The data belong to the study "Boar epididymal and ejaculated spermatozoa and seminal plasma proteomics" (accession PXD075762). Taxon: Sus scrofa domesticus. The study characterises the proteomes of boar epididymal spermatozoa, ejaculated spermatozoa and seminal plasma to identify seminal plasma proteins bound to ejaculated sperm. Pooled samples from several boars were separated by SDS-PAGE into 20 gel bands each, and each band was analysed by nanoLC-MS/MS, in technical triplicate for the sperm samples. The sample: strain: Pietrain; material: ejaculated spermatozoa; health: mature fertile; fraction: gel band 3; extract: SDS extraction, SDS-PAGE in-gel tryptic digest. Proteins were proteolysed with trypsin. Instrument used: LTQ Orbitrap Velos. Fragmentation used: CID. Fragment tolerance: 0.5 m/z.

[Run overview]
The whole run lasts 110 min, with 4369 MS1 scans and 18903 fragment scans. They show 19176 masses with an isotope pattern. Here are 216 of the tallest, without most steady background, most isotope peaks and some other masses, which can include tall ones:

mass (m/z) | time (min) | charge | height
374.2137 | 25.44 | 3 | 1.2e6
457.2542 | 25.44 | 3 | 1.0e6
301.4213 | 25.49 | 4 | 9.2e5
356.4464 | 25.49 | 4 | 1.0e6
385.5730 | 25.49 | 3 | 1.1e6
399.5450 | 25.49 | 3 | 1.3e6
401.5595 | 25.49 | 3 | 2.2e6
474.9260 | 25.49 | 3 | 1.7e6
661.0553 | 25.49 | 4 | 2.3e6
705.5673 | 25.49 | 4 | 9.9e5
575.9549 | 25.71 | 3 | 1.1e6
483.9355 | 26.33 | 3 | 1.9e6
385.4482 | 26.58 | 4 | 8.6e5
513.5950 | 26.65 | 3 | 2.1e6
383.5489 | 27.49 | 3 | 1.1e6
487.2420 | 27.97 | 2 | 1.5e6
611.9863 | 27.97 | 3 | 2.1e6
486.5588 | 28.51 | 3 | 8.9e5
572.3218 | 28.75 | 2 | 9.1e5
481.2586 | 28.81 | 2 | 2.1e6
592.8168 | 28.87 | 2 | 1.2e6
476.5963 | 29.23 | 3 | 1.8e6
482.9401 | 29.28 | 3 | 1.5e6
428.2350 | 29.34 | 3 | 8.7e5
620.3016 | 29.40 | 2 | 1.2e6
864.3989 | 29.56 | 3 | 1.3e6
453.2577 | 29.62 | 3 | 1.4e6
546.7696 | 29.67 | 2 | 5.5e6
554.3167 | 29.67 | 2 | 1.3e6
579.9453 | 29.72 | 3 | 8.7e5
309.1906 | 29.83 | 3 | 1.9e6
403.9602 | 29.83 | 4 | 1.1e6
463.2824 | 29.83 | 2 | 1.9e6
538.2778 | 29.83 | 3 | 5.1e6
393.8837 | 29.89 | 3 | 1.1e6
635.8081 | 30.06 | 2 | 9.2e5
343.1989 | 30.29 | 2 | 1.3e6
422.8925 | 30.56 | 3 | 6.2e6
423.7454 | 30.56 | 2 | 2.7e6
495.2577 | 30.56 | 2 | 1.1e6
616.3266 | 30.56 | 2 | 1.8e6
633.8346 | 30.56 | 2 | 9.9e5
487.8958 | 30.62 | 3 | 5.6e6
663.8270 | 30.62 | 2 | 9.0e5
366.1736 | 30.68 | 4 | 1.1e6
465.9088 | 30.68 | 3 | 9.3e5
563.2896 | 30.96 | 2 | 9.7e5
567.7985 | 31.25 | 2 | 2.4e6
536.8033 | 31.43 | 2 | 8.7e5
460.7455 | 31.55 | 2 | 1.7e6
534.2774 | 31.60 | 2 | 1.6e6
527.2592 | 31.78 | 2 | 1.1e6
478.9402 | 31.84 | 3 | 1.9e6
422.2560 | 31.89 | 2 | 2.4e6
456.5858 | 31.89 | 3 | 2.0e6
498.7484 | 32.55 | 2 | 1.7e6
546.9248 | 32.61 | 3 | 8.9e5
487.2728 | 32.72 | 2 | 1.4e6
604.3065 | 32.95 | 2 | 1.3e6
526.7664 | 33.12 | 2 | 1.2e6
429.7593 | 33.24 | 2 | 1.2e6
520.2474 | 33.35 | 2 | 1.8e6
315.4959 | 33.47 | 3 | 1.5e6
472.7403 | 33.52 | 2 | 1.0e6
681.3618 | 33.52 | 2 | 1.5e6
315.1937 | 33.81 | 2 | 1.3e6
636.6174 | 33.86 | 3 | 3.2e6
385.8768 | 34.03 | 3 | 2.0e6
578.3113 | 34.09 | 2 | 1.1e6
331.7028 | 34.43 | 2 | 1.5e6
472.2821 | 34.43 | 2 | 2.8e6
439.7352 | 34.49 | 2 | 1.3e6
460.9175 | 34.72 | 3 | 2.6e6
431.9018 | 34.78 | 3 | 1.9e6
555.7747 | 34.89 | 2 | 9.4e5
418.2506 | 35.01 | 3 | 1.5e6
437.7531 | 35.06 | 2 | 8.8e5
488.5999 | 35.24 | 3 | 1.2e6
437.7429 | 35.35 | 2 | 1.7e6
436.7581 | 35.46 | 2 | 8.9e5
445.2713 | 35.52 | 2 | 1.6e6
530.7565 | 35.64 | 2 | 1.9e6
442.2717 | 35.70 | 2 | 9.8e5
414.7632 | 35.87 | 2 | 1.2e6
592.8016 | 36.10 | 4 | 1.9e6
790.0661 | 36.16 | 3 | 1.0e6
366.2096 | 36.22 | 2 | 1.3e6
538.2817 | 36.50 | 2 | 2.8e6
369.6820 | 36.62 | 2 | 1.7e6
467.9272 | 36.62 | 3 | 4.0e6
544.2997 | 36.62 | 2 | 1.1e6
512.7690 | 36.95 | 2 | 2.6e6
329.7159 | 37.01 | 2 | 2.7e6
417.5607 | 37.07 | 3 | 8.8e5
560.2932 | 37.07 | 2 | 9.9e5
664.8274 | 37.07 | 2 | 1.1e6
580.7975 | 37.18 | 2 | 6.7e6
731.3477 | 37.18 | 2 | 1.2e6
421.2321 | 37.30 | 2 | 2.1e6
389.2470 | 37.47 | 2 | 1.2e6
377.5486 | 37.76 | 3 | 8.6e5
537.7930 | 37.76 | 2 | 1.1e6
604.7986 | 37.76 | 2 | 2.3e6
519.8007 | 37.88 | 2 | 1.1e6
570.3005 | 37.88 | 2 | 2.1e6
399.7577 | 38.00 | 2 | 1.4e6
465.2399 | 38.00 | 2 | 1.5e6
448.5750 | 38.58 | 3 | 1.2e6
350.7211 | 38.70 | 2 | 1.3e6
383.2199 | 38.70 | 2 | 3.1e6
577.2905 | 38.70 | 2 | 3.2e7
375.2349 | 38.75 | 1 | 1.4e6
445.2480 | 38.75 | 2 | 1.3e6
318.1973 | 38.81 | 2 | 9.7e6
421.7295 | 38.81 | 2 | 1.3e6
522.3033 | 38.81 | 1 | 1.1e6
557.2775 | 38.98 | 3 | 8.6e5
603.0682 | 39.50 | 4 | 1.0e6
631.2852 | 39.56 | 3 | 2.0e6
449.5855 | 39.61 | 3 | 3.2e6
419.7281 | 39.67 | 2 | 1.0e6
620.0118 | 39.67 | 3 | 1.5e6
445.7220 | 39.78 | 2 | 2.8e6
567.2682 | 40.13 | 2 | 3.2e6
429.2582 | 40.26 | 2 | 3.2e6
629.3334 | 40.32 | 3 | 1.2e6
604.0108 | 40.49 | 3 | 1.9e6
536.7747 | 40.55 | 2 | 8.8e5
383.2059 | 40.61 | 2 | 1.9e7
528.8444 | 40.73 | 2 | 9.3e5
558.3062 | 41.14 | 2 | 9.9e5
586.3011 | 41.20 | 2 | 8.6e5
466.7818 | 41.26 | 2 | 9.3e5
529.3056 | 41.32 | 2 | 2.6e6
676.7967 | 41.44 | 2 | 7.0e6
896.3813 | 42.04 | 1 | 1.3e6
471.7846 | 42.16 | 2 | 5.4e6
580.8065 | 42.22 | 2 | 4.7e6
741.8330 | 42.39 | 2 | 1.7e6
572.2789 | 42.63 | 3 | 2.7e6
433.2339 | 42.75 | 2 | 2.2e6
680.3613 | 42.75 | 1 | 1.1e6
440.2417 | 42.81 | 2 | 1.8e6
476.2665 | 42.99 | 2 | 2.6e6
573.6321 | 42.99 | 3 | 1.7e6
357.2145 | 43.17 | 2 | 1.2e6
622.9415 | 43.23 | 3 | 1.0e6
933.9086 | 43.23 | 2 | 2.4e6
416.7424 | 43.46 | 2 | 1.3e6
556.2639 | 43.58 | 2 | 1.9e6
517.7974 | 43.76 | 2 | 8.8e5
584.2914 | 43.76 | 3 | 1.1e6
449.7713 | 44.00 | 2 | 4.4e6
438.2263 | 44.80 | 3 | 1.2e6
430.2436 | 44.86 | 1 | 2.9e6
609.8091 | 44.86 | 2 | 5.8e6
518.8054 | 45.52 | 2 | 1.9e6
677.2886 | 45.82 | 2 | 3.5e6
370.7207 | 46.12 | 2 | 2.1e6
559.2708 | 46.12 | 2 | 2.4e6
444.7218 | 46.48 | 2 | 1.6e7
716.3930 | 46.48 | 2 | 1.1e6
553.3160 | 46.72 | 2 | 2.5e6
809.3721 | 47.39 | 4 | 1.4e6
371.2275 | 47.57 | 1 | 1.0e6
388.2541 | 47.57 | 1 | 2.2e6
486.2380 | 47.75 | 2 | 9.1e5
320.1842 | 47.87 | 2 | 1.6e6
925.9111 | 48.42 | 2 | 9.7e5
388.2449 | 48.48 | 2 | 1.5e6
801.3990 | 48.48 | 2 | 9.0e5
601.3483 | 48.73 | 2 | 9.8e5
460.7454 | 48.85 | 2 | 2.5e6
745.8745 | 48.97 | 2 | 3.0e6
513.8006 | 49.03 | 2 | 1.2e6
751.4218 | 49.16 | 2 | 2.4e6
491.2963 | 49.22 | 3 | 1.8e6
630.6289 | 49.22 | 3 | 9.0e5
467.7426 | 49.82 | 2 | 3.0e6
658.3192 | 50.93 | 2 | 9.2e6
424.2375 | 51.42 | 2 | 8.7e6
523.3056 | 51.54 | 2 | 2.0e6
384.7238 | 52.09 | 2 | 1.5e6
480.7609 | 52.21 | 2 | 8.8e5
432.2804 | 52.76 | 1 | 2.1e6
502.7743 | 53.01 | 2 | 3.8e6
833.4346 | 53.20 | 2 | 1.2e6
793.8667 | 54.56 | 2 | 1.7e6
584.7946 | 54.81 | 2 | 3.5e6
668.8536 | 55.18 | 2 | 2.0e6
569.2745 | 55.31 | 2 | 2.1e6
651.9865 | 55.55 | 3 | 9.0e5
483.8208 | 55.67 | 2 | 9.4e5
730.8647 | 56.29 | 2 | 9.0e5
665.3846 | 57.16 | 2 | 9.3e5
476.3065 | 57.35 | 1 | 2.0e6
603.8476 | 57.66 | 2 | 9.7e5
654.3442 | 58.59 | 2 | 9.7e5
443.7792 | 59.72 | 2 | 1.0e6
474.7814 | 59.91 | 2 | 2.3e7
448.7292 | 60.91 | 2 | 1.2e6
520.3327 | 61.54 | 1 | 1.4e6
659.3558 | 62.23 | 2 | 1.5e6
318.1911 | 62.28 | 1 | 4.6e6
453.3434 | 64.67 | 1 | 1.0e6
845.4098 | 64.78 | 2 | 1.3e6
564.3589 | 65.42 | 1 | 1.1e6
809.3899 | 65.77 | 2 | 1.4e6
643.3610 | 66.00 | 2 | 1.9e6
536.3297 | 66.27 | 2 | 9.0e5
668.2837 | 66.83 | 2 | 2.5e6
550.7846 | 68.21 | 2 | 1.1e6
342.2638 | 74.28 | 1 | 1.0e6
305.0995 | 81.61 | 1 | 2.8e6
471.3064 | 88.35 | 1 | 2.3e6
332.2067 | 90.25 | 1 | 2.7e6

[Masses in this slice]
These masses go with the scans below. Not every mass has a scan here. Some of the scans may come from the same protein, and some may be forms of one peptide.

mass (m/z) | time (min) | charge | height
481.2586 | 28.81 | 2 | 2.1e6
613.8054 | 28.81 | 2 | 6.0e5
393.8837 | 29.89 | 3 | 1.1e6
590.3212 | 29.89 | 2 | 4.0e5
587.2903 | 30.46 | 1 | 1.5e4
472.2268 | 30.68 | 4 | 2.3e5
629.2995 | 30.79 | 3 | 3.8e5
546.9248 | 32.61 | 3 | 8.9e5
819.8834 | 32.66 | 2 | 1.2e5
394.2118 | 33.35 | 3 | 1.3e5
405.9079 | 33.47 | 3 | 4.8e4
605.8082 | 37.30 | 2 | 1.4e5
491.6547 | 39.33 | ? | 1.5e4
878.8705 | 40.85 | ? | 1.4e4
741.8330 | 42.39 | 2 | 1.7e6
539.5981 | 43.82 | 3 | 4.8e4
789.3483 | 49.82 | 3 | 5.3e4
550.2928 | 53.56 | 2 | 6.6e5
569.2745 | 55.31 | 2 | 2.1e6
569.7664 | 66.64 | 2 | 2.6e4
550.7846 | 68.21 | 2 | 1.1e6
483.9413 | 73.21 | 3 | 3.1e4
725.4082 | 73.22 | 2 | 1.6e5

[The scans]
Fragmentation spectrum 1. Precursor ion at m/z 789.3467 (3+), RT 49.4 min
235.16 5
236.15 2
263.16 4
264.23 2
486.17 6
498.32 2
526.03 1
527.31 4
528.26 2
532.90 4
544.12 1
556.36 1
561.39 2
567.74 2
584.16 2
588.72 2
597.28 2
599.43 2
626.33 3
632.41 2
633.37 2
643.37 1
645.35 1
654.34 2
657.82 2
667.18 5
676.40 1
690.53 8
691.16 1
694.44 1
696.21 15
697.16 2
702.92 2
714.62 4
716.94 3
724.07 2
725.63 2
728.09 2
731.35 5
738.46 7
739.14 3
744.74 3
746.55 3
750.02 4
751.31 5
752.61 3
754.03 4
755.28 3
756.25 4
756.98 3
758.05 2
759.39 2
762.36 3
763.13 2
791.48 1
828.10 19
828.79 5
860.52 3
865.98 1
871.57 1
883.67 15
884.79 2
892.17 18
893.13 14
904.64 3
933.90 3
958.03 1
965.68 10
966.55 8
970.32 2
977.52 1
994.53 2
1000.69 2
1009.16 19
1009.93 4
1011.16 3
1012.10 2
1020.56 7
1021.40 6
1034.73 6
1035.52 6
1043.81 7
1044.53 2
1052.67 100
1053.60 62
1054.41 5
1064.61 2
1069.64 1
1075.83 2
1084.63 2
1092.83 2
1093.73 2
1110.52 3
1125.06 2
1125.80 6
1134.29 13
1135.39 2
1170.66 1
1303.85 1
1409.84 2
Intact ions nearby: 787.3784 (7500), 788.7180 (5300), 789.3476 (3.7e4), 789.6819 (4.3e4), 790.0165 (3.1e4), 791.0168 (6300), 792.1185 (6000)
Ion assignments: {"a2": 235.16, "b2": 263.16, "y4": 498.32, "b5": 584.16, "y5": 626.33, "y10++": 654.34, "y17-H2O+++": 696.21, "y11++": 728.09, "y13++": 828.10, "y14++": 892.17, "y15++": 965.68, "y16++": 1009.16, "y17++": 1052.67, "b18++": 1110.52, "y18++": 1134.29}
Sequences that fit:
1. VYSSFQSLM(ox)NEC(cam)YDKYTSK - almost certain
Protein: Polycystin-2-like protein 2 (PKD2L2, I3LK18)

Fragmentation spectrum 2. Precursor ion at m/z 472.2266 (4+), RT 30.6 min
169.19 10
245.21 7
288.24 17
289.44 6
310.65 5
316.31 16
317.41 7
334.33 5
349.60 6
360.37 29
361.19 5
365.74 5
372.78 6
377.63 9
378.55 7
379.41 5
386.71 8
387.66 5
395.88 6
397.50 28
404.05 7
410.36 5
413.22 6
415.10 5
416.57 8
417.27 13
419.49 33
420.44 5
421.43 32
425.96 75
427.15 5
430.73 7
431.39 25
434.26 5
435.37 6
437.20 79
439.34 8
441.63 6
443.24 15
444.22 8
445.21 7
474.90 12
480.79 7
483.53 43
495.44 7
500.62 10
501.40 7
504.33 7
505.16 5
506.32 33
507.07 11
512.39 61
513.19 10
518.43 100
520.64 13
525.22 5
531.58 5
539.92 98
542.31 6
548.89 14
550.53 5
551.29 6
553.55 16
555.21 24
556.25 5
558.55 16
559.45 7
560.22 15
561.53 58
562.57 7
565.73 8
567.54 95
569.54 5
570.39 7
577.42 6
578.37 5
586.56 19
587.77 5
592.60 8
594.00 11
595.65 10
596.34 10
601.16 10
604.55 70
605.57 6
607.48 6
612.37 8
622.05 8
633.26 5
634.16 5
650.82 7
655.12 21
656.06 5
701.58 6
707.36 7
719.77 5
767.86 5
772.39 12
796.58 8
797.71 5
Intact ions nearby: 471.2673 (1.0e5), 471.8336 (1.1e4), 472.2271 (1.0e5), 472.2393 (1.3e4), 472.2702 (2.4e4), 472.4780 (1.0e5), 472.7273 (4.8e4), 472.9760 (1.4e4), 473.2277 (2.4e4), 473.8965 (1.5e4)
Ion assignments: {"y9+++": 360.37, "y7++": 419.49, "y11+++": 437.20, "y8++": 483.53, "y13+++": 518.43, "y9++": 539.92, "y14+++": 567.54, "y15+++": 586.56, "y10++ or b11++": 604.55, "y11++": 655.12}
Sequences that fit:
1. EGFDETEIQSAEKM(ox)KK - almost certain
Protein: Polycystin-2-like protein 2 (PKD2L2, I3LK18)

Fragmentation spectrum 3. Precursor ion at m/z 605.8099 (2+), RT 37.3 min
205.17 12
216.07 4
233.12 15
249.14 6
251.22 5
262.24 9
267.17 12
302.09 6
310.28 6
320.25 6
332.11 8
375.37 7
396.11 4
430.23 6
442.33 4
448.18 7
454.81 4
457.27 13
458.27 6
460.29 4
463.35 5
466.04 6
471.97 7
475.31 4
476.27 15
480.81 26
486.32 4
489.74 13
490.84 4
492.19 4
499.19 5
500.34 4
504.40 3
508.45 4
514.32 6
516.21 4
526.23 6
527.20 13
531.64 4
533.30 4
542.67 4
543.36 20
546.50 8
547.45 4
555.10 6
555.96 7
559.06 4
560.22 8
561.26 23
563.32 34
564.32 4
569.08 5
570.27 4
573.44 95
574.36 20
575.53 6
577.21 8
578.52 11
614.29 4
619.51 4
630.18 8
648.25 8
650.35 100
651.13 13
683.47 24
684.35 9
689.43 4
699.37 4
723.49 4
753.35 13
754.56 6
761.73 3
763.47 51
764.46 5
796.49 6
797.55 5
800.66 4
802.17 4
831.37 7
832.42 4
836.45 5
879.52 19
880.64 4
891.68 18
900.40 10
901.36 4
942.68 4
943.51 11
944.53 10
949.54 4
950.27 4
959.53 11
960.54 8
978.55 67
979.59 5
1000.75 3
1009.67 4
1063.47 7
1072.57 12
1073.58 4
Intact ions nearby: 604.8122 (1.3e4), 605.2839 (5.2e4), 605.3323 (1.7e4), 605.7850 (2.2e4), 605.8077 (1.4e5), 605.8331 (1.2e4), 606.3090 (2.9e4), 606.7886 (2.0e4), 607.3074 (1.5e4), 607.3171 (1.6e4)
Ion assignments: {"a2": 205.17, "b2": 233.12, "y2": 262.24, "b3-H2O": 302.09, "b3": 320.25, "y3": 375.37, "b4-H2O": 430.23, "b4": 448.18, "y4": 476.27, "y9-H2O++": 480.81, "y9++": 489.74, "a5": 533.30, "b5-H2O": 543.36, "b5": 561.26, "y5": 563.32, "y5 13C": 564.32, "b6": 648.25, "y6": 650.35, "y7": 763.47, "y7 13C": 764.46, "b8": 836.45, "b9": 949.54, "y9": 978.55, "y9 13C": 979.59}
Sequences that fit:
1. TMSQLSSTLSR - almost certain
Protein: Polycystin-2-like protein 2 (PKD2L2, I3LK18)

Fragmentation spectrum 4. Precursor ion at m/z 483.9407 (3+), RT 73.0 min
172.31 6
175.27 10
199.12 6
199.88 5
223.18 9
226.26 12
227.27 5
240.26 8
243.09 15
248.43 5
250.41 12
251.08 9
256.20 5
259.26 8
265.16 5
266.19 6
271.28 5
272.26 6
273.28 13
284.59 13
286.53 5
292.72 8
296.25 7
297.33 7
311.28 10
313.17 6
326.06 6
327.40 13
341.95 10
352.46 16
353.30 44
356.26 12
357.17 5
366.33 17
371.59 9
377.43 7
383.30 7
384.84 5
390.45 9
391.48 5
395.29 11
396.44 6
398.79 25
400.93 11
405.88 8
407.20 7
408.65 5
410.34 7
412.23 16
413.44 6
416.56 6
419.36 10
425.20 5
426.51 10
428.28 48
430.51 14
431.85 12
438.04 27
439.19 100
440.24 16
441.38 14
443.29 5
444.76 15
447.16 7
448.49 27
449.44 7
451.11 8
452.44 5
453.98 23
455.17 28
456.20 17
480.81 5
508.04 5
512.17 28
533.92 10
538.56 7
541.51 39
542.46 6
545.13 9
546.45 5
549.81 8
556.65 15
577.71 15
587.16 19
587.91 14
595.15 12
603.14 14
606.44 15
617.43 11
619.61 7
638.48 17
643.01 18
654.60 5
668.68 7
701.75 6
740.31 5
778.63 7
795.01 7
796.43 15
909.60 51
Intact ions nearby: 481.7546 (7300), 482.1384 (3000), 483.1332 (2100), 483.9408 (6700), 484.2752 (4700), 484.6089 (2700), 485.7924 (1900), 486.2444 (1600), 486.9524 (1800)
Ion assignments: {"y1": 175.27, "y2": 272.26, "y3-H2O": 353.30, "b6++": 398.79, "a3": 412.23, "y4": 428.28, "y5": 541.51, "y5 13C": 542.46, "b11++": 638.48, "y6": 654.60, "b6": 796.43, "b7": 909.60}
Sequences that fit:
1. IYYENILLGVPR - almost certain
Protein: Polycystin-2-like protein 2 (PKD2L2, I3LK18)

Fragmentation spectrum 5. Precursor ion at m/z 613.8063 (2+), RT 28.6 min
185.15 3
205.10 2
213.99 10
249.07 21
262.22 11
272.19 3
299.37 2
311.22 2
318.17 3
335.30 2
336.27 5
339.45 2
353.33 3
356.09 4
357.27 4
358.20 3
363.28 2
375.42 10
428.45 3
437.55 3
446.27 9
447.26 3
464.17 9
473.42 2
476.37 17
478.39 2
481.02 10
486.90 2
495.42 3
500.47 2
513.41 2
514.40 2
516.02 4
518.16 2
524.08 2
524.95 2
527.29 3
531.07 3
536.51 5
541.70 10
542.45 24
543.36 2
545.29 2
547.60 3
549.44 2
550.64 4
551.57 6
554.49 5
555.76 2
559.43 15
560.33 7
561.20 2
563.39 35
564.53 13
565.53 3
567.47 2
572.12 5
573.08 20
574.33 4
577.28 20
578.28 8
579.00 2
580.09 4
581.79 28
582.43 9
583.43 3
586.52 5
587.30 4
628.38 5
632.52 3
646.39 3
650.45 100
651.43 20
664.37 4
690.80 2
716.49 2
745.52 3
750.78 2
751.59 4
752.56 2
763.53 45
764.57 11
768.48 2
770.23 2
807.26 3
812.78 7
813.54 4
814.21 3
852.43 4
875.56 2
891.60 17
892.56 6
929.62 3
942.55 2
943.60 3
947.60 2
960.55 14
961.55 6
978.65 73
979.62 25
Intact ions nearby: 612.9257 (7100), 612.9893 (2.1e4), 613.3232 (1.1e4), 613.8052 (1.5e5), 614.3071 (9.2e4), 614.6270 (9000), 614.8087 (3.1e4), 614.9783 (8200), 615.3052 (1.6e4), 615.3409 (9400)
Against scan 3, the neutral mass is about 15.99 Da heavier. Shared peaks include scan 3's y2, y3, y4, y5, y6, y7 and y9. Shifted by that mass: that scan's b2 to 249.07, b3 to 336.27, b4 to 464.17, b5 to 577.28, b6 to 664.37.
Ion assignments: {"b2": 249.07, "y2": 262.22, "b3-H2O": 318.17, "b3": 336.27, "y3-H2O": 357.27, "y3": 375.42, "b4-H2O": 446.27, "b4": 464.17, "y4": 476.37, "y9-H2O++": 481.02, "b5-H2O": 559.43, "y5": 563.39, "y5 13C": 564.53, "b5": 577.28, "b5 13C": 578.28, "b6-H2O": 646.39, "y6": 650.45, "y6 13C": 651.43, "b6": 664.37, "y7-H2O": 745.52, "y7": 763.53, "y7 13C": 764.57, "b8": 852.43, "y8": 891.60, "y8 13C": 892.56, "b9-H2O": 947.60, "y9-H2O": 960.55, "y9": 978.65, "y9 13C": 979.62}
Sequences that fit:
1. TM(ox)SQLSSTLSR - almost certain
Protein: Polycystin-2-like protein 2 (PKD2L2, I3LK18)

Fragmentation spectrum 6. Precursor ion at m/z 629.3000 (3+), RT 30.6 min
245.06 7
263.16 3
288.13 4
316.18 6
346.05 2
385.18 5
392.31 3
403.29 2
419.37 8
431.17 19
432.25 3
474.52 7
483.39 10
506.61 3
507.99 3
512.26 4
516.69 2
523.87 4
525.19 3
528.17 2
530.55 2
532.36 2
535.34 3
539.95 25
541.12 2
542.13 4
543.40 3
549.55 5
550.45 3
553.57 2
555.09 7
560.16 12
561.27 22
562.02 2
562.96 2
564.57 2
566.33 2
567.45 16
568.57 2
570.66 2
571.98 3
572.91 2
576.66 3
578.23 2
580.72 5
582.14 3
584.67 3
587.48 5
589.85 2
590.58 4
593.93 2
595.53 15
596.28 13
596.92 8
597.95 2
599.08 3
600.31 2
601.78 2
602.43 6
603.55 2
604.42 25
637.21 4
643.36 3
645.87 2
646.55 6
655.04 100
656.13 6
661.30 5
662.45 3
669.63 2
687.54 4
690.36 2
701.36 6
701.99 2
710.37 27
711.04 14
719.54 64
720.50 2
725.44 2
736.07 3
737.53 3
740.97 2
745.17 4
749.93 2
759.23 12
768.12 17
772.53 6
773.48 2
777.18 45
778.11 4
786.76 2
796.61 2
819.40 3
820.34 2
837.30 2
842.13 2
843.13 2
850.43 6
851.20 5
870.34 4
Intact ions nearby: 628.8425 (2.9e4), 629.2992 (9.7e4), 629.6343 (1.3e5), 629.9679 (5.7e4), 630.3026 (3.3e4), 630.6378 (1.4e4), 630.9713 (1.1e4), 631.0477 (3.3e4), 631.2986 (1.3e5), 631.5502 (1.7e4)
Same neutral mass as scan 2, at another charge and at about the same time. The peaks in common include scan 2's y8++, y9++, y11++ and y14+++.
Ion assignments: {"b4-H2O or y11-H2O+++": 431.17, "y8++": 483.39, "y9++": 539.95, "y14+++": 567.45, "b5": 578.23, "b11-H2O++ or y10-H2O++": 595.53, "b11++ or y10++": 604.42, "y11++": 655.04, "y12-H2O++": 710.37, "y12++": 719.54, "y13-H2O++": 768.12, "y13++": 777.18}
Sequences that fit:
1. EGFDETEIQSAEKM(ox)KK - almost certain
Protein: Polycystin-2-like protein 2 (PKD2L2, I3LK18)

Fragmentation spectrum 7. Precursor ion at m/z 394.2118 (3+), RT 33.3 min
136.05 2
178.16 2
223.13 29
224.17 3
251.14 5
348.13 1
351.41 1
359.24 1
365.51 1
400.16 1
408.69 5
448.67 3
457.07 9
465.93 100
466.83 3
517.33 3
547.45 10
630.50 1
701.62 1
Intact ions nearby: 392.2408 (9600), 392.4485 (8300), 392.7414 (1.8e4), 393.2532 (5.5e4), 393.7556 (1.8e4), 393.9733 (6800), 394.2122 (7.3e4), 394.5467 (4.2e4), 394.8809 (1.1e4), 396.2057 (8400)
Ion assignments: {"Imm-Y": 136.05, "a2": 223.13, "b2": 251.14, "y7++": 408.69, "y8-H2O++": 457.07, "y8++": 465.93, "y4": 517.33, "y9++": 547.45, "y5": 630.50, "y6": 701.62}
Sequences that fit:
1. SYNN(deam)ALEKLK - more likely than not
2. SYN(deam)NALEKLK - less likely
The site of the modification is ambiguous.
Protein: Polycystin-2-like protein 2 (PKD2L2, I3LK18)

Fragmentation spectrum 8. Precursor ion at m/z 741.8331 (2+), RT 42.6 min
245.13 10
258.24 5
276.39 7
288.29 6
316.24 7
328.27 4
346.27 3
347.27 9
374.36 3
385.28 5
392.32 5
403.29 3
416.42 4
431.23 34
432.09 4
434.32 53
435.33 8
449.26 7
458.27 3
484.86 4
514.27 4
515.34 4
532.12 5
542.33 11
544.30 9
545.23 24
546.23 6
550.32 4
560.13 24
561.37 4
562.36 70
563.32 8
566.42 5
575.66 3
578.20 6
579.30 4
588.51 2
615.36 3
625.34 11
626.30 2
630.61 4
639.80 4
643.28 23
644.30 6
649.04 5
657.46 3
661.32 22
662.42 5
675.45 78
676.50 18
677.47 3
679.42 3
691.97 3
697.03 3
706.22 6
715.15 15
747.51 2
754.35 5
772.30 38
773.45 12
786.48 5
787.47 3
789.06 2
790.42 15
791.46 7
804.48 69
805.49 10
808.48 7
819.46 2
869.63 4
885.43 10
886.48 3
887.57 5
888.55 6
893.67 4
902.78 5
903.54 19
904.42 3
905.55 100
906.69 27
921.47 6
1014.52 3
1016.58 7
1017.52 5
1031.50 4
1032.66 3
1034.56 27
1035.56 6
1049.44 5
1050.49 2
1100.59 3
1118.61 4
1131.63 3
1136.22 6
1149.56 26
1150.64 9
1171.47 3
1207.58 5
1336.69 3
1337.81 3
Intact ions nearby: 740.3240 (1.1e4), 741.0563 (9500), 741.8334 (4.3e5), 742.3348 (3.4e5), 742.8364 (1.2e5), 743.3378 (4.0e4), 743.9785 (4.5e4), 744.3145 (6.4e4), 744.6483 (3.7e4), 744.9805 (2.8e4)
Ion assignments: {"y2-H2O": 258.24, "b3-H2O": 316.24, "y3": 347.27, "b4-H2O": 431.23, "b4-H2O 13C": 432.09, "y4": 434.32, "y4 13C": 435.33, "b4": 449.26, "y5-H2O": 544.30, "y5-NH3": 545.23, "y5-NH3 13C": 546.23, "a5": 550.32, "b5-H2O": 560.13, "y5": 562.36, "y5 13C": 563.32, "b5": 578.20, "y6-H2O": 657.46, "b6-H2O": 661.32, "b6-H2O 13C": 662.42, "y6": 675.45, "y6 13C": 676.50, "b6": 679.42, "y7-H2O": 786.48, "b7-H2O": 790.42, "b7-H2O 13C": 791.46, "y7": 804.48, "y7 13C": 805.49, "b7": 808.48, "y8-H2O": 887.57, "y8-NH3": 888.55, "b8-H2O": 903.54, "b8-H2O 13C": 904.42, "y8": 905.55, "y8 13C": 906.69, "b8": 921.47, "y9-H2O": 1016.58, "b9-H2O": 1031.50, "b9-H2O 13C": 1032.66, "y9": 1034.56, "y9 13C": 1035.56, "b9": 1049.44, "b9 13C": 1050.49, "b10-H2O": 1118.61, "y10-H2O": 1131.63, "y10": 1149.56, "y10 13C": 1150.64, "b11": 1207.58}
Sequences that fit:
1. EGFDETEIQSAEK - almost certain
Protein: Polycystin-2-like protein 2 (PKD2L2, I3LK18)

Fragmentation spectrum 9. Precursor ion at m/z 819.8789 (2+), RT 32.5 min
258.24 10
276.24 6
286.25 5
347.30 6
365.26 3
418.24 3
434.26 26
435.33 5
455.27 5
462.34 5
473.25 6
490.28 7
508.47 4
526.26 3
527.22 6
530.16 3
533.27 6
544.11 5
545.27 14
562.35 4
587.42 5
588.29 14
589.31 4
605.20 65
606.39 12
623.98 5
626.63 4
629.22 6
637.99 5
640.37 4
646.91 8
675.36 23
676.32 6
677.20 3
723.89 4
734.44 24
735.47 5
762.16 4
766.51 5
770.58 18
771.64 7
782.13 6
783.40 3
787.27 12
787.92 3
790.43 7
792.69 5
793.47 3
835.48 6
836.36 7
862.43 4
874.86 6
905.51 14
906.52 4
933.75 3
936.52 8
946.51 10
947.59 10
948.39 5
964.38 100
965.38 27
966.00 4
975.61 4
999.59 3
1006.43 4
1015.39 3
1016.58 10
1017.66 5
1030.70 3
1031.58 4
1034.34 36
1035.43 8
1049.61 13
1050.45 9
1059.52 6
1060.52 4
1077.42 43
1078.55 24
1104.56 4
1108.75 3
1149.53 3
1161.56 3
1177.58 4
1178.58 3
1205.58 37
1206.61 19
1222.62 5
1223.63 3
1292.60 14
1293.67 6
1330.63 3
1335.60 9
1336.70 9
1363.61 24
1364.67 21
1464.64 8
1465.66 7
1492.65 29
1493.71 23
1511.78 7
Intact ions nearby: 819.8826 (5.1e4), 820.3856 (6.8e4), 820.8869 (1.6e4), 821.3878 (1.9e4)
Against scan 8, this peptide measures about 156.09 Da heavier. The peaks in common include that scan's y3, y4, y5, y6, y8, y9 and y10. Moved by the same mass: scan 8's b4 to 605.20 (b5 here), b5 to 734.44 (b6 here), b6 to 835.48 (b7 here), b7 to 964.38 (b8 here), b8 to 1077.42 (b9 here).
Ion assignments: {"a2 or y2-H2O": 258.24, "y2": 276.24, "b2": 286.25, "y3": 347.30, "y4": 434.26, "y4 13C": 435.33, "a4": 462.34, "b4-NH3": 473.25, "b4": 490.28, "y5-NH3": 545.27, "y5": 562.35, "b5-NH3": 588.29, "b5-NH3 13C": 589.31, "b5": 605.20, "b5 13C": 606.39, "b11++": 646.91, "y6": 675.36, "y6 13C": 676.32, "b6": 734.44, "b6 13C": 735.47, "b7": 835.48, "y8": 905.51, "y8 13C": 906.52, "b8-H2O": 946.51, "b8": 964.38, "b8 13C": 965.38, "y9-H2O": 1016.58, "y9-H2O 13C": 1017.66, "y9": 1034.34, "y9 13C": 1035.43, "b9-H2O": 1059.52, "b9": 1077.42, "b9 13C": 1078.55, "y10": 1149.53, "a10": 1177.58, "b10": 1205.58, "b10 13C": 1206.61, "b11": 1292.60, "b11 13C": 1293.67, "y12-H2O or a12": 1335.60, "b12": 1363.61, "b12 13C": 1364.67, "y13-H2O or a13": 1464.64, "b13": 1492.65, "b13 13C": 1493.71}
Sequences that fit:
1. REGFDETEIQSAEK - highly likely
Protein: Polycystin-2-like protein 2 (PKD2L2, I3LK18)

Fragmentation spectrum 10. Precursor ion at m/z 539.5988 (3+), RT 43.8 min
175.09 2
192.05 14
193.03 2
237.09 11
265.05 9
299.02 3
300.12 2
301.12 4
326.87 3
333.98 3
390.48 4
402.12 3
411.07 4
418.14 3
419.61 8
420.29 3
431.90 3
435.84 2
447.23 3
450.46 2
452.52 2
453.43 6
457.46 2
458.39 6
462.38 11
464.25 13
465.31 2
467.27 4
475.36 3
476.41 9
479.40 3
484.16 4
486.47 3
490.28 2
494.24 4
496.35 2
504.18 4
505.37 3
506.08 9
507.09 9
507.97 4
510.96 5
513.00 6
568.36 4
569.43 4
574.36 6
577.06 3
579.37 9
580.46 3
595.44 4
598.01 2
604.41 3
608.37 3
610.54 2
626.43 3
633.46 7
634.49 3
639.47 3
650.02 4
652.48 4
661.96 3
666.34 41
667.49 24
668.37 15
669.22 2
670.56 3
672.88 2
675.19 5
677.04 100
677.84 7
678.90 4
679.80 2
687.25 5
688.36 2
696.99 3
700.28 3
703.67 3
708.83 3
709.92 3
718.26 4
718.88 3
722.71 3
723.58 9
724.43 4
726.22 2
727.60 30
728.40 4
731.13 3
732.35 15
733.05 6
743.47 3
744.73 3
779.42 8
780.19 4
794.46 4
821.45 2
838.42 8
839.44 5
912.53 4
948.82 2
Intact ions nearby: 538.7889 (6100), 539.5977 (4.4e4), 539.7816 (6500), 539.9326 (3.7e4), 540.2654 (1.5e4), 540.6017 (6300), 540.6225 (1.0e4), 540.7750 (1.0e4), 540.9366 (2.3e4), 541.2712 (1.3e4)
Ion assignments: {"a2": 237.09, "b2": 265.05, "b7++": 419.61, "y4": 464.25, "y4 13C": 465.31, "b8++": 476.41, "y5": 579.37, "y5 13C": 580.46, "y6": 666.34, "y12++": 677.04, "y13++": 727.60, "y7": 779.42, "b7": 838.42, "b7 13C": 839.44}
Sequences that fit:
1. YTSKNEDLSDFGLK - almost certain
Protein: Polycystin-2-like protein 2 (PKD2L2, I3LK18)

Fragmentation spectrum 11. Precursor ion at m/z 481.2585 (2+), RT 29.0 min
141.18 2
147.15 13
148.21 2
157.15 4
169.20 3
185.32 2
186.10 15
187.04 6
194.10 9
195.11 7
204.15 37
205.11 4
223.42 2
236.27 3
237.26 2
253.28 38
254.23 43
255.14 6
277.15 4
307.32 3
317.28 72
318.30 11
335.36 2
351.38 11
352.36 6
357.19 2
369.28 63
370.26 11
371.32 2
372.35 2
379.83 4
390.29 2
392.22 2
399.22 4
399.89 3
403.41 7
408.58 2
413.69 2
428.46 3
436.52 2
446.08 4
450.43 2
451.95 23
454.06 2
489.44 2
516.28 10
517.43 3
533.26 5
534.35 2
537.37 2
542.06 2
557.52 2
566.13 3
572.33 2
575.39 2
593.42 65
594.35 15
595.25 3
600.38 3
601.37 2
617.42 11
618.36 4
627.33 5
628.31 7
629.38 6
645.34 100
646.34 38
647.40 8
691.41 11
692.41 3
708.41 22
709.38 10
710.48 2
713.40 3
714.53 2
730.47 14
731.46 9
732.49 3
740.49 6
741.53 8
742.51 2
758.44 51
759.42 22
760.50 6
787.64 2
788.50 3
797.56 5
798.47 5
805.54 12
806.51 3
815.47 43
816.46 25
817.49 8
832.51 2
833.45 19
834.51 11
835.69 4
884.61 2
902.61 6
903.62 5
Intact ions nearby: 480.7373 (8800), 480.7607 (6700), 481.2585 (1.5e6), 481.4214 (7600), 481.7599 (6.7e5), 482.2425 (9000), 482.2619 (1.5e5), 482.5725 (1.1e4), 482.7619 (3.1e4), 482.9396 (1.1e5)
Ion assignments: {"y1": 147.15, "y2-H2O": 186.10, "y2": 204.15, "b2-H2O": 236.27, "b2": 254.23, "y3": 317.28, "b3-H2O": 351.38, "b3": 369.28, "b3 13C": 370.26, "b4": 516.28, "b4 13C": 517.43, "y5": 593.42, "y5 13C": 594.35, "b5-H2O": 627.33, "b5-NH3": 628.31, "b5": 645.34, "b5 13C": 646.34, "y6-NH3": 691.41, "y6-NH3 13C": 692.41, "y6": 708.41, "y6 13C": 709.38, "a6": 730.47, "b6-H2O": 740.49, "b6": 758.44, "b6 13C": 759.42, "y7-NH3": 788.50, "b7-NH3": 798.47, "y7": 805.54, "y7 13C": 806.51, "b7": 815.47, "b7 13C": 816.46}
Sequences that fit:
1. RPDFELGK - almost certain
Protein: Polycystin-2-like protein 2 (PKD2L2, I3LK18)

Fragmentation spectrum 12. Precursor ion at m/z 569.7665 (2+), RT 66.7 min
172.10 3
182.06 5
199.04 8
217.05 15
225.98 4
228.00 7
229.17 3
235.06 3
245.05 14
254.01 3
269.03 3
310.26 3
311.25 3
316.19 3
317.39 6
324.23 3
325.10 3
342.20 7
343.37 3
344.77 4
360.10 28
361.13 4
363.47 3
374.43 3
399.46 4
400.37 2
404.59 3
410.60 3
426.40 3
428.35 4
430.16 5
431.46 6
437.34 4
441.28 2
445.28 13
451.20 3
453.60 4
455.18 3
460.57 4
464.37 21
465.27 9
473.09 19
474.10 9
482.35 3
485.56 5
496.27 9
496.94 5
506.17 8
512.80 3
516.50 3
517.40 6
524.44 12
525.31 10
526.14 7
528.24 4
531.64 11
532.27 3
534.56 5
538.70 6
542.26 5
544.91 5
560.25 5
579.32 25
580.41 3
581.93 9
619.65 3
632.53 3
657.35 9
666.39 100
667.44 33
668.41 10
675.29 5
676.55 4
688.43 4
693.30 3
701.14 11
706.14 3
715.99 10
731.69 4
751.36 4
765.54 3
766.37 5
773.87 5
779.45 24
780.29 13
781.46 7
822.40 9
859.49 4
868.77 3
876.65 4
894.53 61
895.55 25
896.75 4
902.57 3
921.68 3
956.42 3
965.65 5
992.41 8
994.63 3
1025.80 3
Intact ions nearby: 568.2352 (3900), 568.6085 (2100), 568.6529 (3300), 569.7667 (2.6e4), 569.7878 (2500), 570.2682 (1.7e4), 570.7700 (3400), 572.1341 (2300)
Relative to scan 10, the neutral mass is about 478.26 Da lighter. Shared peaks include scan 10's y4, y5, y6 and y7. Moved by the same mass: scan 10's b7 to 360.10 (b3 here).
Ion assignments: {"a2": 217.05, "b2-NH3": 228.00, "b2": 245.05, "y3": 317.39, "b3-H2O": 342.20, "b3": 360.10, "b3 13C": 361.13, "a4": 445.28, "b4-H2O": 455.18, "y4": 464.37, "y4 13C": 465.27, "b4": 473.09, "b5-H2O": 542.26, "b5": 560.25, "y5": 579.32, "y5 13C": 580.41, "b6-H2O": 657.35, "y6": 666.39, "y6 13C": 667.44, "b6": 675.29, "y7": 779.45, "y7 13C": 780.29, "b7": 822.40, "y8": 894.53, "y8 13C": 895.55, "b9": 992.41}
Sequences that fit:
1. N(deam)EDLSDFGLK - highly likely
Protein: Polycystin-2-like protein 2 (PKD2L2, I3LK18)

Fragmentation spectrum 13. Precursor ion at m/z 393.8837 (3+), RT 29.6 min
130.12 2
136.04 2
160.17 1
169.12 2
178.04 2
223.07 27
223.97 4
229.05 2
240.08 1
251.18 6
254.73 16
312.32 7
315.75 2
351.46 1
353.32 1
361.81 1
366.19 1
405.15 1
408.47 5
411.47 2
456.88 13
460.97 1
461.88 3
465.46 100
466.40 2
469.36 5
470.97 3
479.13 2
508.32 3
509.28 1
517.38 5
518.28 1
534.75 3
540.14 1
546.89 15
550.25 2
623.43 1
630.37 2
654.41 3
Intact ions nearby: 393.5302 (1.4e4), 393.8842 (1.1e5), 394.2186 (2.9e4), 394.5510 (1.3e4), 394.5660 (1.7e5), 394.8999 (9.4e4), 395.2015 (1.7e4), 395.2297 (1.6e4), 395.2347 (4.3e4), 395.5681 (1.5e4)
Ion assignments: {"a2": 223.07, "b2": 251.18, "y7++": 408.47, "y8++": 465.46, "b9-H2O++": 508.32, "y9++": 546.89, "b5": 550.25, "y5": 630.37}
Sequences that fit:
1. SYNNALEKLK - almost certain
Protein: Polycystin-2-like protein 2 (PKD2L2, I3LK18)

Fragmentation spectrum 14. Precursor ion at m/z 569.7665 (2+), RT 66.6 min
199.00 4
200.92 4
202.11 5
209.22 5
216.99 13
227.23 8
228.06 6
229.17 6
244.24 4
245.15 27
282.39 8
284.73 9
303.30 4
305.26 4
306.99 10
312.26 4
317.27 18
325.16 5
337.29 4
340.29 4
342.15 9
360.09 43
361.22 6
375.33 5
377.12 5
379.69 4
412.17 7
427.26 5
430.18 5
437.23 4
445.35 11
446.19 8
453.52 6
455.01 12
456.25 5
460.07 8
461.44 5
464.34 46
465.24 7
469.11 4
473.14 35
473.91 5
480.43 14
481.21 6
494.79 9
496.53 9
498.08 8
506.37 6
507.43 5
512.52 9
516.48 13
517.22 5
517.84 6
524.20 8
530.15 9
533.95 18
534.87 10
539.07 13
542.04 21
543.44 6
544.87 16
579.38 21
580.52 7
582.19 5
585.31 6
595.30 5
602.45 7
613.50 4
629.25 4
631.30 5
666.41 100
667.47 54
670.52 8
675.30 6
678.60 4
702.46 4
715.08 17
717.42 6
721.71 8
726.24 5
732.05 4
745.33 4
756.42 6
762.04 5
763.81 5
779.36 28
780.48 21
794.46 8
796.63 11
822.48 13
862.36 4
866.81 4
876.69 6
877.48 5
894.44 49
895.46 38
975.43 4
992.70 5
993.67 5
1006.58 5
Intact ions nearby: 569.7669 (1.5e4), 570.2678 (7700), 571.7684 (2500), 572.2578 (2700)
Same precursor as scan 12 and at about the same time. Recurring here: scan 12's b6, b7, y3, y4, y5, y6, y7 and y8.
Ion assignments: {"a2": 216.99, "b2-H2O": 227.23, "b2": 245.15, "y3": 317.27, "b3-H2O": 342.15, "b3": 360.09, "b3 13C": 361.22, "y4": 464.34, "y4 13C": 465.24, "b4": 473.14, "y9++": 512.52, "y5": 579.38, "y5 13C": 580.52, "y6": 666.41, "y6 13C": 667.47, "b6": 675.30, "y7": 779.36, "b7": 822.48, "b8-NH3": 862.36, "y8": 894.44, "b9-NH3": 975.43}
Sequences that fit:
1. N(deam)EDLSDFGLK - more likely than not
Protein: Polycystin-2-like protein 2 (PKD2L2, I3LK18), if the peptide is right

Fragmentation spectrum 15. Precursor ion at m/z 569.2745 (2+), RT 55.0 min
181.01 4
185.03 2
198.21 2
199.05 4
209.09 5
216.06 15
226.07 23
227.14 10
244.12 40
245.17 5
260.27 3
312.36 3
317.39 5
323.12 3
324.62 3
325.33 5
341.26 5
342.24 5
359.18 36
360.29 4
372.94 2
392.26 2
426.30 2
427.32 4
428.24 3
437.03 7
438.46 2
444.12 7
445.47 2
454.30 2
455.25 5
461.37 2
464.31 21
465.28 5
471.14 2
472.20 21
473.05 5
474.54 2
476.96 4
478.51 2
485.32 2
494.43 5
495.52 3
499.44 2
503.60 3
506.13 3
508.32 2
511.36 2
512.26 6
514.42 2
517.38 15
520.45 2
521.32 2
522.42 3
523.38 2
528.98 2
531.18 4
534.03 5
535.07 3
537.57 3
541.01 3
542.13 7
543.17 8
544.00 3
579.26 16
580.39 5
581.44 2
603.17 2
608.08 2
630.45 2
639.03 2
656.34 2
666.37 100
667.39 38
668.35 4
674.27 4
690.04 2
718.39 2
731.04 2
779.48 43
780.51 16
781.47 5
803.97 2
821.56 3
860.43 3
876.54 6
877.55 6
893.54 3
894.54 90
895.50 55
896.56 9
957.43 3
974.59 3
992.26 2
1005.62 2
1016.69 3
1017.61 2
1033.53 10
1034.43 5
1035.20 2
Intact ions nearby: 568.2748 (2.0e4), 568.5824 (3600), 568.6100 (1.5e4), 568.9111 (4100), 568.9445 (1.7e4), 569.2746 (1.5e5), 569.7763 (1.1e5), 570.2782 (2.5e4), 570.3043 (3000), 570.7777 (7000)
Against scan 12, this peptide measures about 0.98 Da lighter. Shared peaks include scan 12's y4, y5, y6, y7 and y8.
Ion assignments: {"a2": 216.06, "b2-H2O": 226.07, "b2": 244.12, "y2": 260.27, "b3": 359.18, "b3 13C": 360.29, "b4-H2O": 454.30, "b4-NH3": 455.25, "y4": 464.31, "y4 13C": 465.28, "b4": 472.20, "b4 13C": 473.05, "y5": 579.26, "y5 13C": 580.39, "b6-H2O": 656.34, "y6": 666.37, "y6 13C": 667.39, "b6": 674.27, "y7": 779.48, "y7 13C": 780.51, "b8-H2O": 860.43, "y8-H2O": 876.54, "y8": 894.54, "y8 13C": 895.50}
Sequences that fit:
1. NEDLSDFGLK - almost certain
Protein: Polycystin-2-like protein 2 (PKD2L2, I3LK18)

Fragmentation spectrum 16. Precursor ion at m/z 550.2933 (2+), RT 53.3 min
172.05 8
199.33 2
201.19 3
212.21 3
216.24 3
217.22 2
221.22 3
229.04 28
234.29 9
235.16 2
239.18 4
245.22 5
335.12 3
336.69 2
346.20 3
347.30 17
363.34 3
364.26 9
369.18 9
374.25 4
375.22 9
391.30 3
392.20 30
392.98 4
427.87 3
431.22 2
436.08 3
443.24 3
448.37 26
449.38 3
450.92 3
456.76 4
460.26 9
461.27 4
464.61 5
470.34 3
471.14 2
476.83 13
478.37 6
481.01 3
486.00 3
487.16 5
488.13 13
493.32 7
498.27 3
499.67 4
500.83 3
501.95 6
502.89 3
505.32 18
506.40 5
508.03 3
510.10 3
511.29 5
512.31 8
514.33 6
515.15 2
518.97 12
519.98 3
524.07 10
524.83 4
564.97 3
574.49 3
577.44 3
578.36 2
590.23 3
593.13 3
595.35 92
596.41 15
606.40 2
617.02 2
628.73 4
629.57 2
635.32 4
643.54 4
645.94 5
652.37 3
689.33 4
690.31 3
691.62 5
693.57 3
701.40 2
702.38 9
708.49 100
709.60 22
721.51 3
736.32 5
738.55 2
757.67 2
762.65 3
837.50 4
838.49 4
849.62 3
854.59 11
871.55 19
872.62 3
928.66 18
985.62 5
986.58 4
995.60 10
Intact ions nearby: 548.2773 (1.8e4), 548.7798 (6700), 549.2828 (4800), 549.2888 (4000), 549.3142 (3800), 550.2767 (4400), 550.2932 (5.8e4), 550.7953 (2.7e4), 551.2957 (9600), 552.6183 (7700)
Ion assignments: {"b2": 172.05, "a3": 201.19, "b3-NH3": 212.21, "y2-H2O": 216.24, "b3": 229.04, "y2": 234.29, "y3": 347.30, "a4": 364.26, "b4-H2O": 374.25, "b4-NH3": 375.22, "b4": 392.20, "y4": 448.37, "y4 13C": 449.38, "b5": 505.32, "b5 13C": 506.40, "y5-H2O": 577.44, "y5": 595.35, "y5 13C": 596.41, "b6-NH3": 635.32, "b6": 652.37, "y6": 708.49, "y6 13C": 709.60, "y7-NH3": 854.59, "y7": 871.55, "y7 13C": 872.62, "y8": 928.66, "y9": 985.62, "y9 13C": 986.58}
Sequences that fit:
1. NGGYIFTLSK - almost certain
Protein: Polycystin-2-like protein 2 (PKD2L2, I3LK18)

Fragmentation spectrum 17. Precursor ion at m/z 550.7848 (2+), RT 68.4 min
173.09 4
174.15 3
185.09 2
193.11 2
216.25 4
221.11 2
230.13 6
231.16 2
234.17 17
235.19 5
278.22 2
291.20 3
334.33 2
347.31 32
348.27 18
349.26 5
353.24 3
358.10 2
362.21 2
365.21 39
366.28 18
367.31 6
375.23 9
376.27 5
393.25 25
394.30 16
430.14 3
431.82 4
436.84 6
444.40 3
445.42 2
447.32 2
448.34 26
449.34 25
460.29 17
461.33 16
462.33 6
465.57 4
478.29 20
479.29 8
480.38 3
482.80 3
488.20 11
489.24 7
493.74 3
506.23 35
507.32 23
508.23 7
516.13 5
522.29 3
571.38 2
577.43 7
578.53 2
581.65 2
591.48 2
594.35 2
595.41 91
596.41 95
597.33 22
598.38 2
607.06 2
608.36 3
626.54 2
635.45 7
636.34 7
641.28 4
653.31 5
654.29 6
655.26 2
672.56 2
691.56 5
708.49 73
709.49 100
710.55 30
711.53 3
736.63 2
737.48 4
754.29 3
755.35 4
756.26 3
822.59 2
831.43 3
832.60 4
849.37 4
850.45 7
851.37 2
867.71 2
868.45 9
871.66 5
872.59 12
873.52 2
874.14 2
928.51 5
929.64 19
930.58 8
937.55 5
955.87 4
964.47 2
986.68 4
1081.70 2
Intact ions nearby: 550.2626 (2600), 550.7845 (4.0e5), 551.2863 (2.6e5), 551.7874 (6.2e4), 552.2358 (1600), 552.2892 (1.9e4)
Compared with scan 16, this peptide measures about 0.98 Da heavier. The peaks in common include that scan's y2, y3, y4, y5, y6 and y8.
Ion assignments: {"b2": 173.09, "y2-H2O": 216.25, "b3": 230.13, "y2": 234.17, "y3": 347.31, "a4": 365.21, "b4-H2O": 375.23, "b4": 393.25, "y4": 448.34, "a5": 478.29, "b5-H2O": 488.20, "b5": 506.23, "y5-H2O": 577.43, "y5-H2O 13C": 578.53, "y5": 595.41, "b6-NH3": 636.34, "b6": 653.31, "y6-NH3": 691.56, "y6": 708.49, "b8-NH3": 850.45, "b8-NH3 13C": 851.37, "y8": 928.51, "b9-NH3": 937.55}
Sequences that fit:
1. N(deam)GGYIFTLSK - more likely than not
Protein: Polycystin-2-like protein 2 (PKD2L2, I3LK18), if the peptide is right

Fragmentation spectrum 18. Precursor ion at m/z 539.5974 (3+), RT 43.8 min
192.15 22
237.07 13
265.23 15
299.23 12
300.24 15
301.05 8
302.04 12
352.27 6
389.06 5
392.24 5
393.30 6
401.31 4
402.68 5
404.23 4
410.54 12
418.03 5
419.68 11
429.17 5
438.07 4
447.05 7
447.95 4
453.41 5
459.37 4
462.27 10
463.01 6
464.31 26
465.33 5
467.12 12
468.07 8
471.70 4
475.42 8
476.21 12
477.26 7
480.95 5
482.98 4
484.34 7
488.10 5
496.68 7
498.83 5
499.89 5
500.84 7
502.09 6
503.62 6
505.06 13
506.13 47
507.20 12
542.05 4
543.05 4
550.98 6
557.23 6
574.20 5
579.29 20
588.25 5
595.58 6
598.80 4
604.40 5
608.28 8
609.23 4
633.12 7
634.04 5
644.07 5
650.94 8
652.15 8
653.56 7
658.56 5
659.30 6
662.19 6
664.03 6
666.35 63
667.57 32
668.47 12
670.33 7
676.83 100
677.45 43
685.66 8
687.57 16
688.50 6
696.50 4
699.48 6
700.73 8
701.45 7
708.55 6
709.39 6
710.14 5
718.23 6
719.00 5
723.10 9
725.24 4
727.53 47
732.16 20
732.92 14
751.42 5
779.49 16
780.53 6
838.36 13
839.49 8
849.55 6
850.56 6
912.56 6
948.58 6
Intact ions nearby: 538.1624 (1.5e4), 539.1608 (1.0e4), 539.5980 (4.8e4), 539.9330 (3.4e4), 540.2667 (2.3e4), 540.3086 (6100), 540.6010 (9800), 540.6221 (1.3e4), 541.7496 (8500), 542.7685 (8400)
Same precursor as scan 10 and at about the same time. Shared peaks include scan 10's b7++, b8++, y4, y5, y6, y7, y12++ and y13++.
Ion assignments: {"a2": 237.07, "b2": 265.23, "y3-H2O": 299.23, "y3-NH3": 300.24, "b7++": 419.68, "b4-H2O": 462.27, "y4": 464.31, "y4 13C": 465.33, "b8++": 476.21, "y5": 579.29, "y6": 666.35, "y12++": 676.83, "y13++": 727.53, "y7": 779.49, "y7 13C": 780.53, "b7": 838.36, "b7 13C": 839.49}
Sequences that fit:
1. YTSKNEDLSDFGLK - almost certain
Protein: Polycystin-2-like protein 2 (PKD2L2, I3LK18)

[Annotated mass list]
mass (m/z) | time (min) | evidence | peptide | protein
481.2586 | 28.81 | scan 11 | RPDFELGK | PKD2L2
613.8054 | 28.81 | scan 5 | TM(ox)SQLSSTLSR | PKD2L2
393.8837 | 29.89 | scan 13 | SYNNALEKLK | PKD2L2
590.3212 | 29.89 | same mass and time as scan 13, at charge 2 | SYNNALEKLK | PKD2L2
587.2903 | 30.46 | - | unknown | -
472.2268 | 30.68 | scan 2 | EGFDETEIQSAEKM(ox)KK | PKD2L2
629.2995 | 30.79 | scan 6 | EGFDETEIQSAEKM(ox)KK | PKD2L2
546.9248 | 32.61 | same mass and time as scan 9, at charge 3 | REGFDETEIQSAEK | PKD2L2
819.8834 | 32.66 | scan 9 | REGFDETEIQSAEK | PKD2L2
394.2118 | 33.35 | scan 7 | SYNN(deam)ALEKLK (site uncertain) | PKD2L2
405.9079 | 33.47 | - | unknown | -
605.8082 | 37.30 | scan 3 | TMSQLSSTLSR | PKD2L2
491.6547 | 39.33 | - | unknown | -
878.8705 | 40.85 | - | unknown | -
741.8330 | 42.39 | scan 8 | EGFDETEIQSAEK | PKD2L2
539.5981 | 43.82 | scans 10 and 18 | YTSKNEDLSDFGLK | PKD2L2
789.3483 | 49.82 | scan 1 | VYSSFQSLM(ox)NEC(cam)YDKYTSK | PKD2L2
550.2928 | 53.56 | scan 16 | NGGYIFTLSK | PKD2L2
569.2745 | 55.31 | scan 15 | NEDLSDFGLK | PKD2L2
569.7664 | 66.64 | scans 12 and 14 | N(deam)EDLSDFGLK | PKD2L2
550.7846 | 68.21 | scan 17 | N(deam)GGYIFTLSK (uncertain) | PKD2L2, if the peptide is right
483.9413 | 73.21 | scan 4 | IYYENILLGVPR | PKD2L2
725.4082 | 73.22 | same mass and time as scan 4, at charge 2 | IYYENILLGVPR | PKD2L2

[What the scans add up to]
- Scans 1, 2, 3, 4, 5, 6, 7, 8, 9, 10, 11, 12, 13, 15, 16 and 18: 11 peptides of Polycystin-2-like protein 2 (PKD2L2, I3LK18). These scans cover residues 119-130, 143-171, 197-206, 392-402, 506-513, 518-527 and 551-567 of its 626 residues. Scans 14 and 17 may belong here too.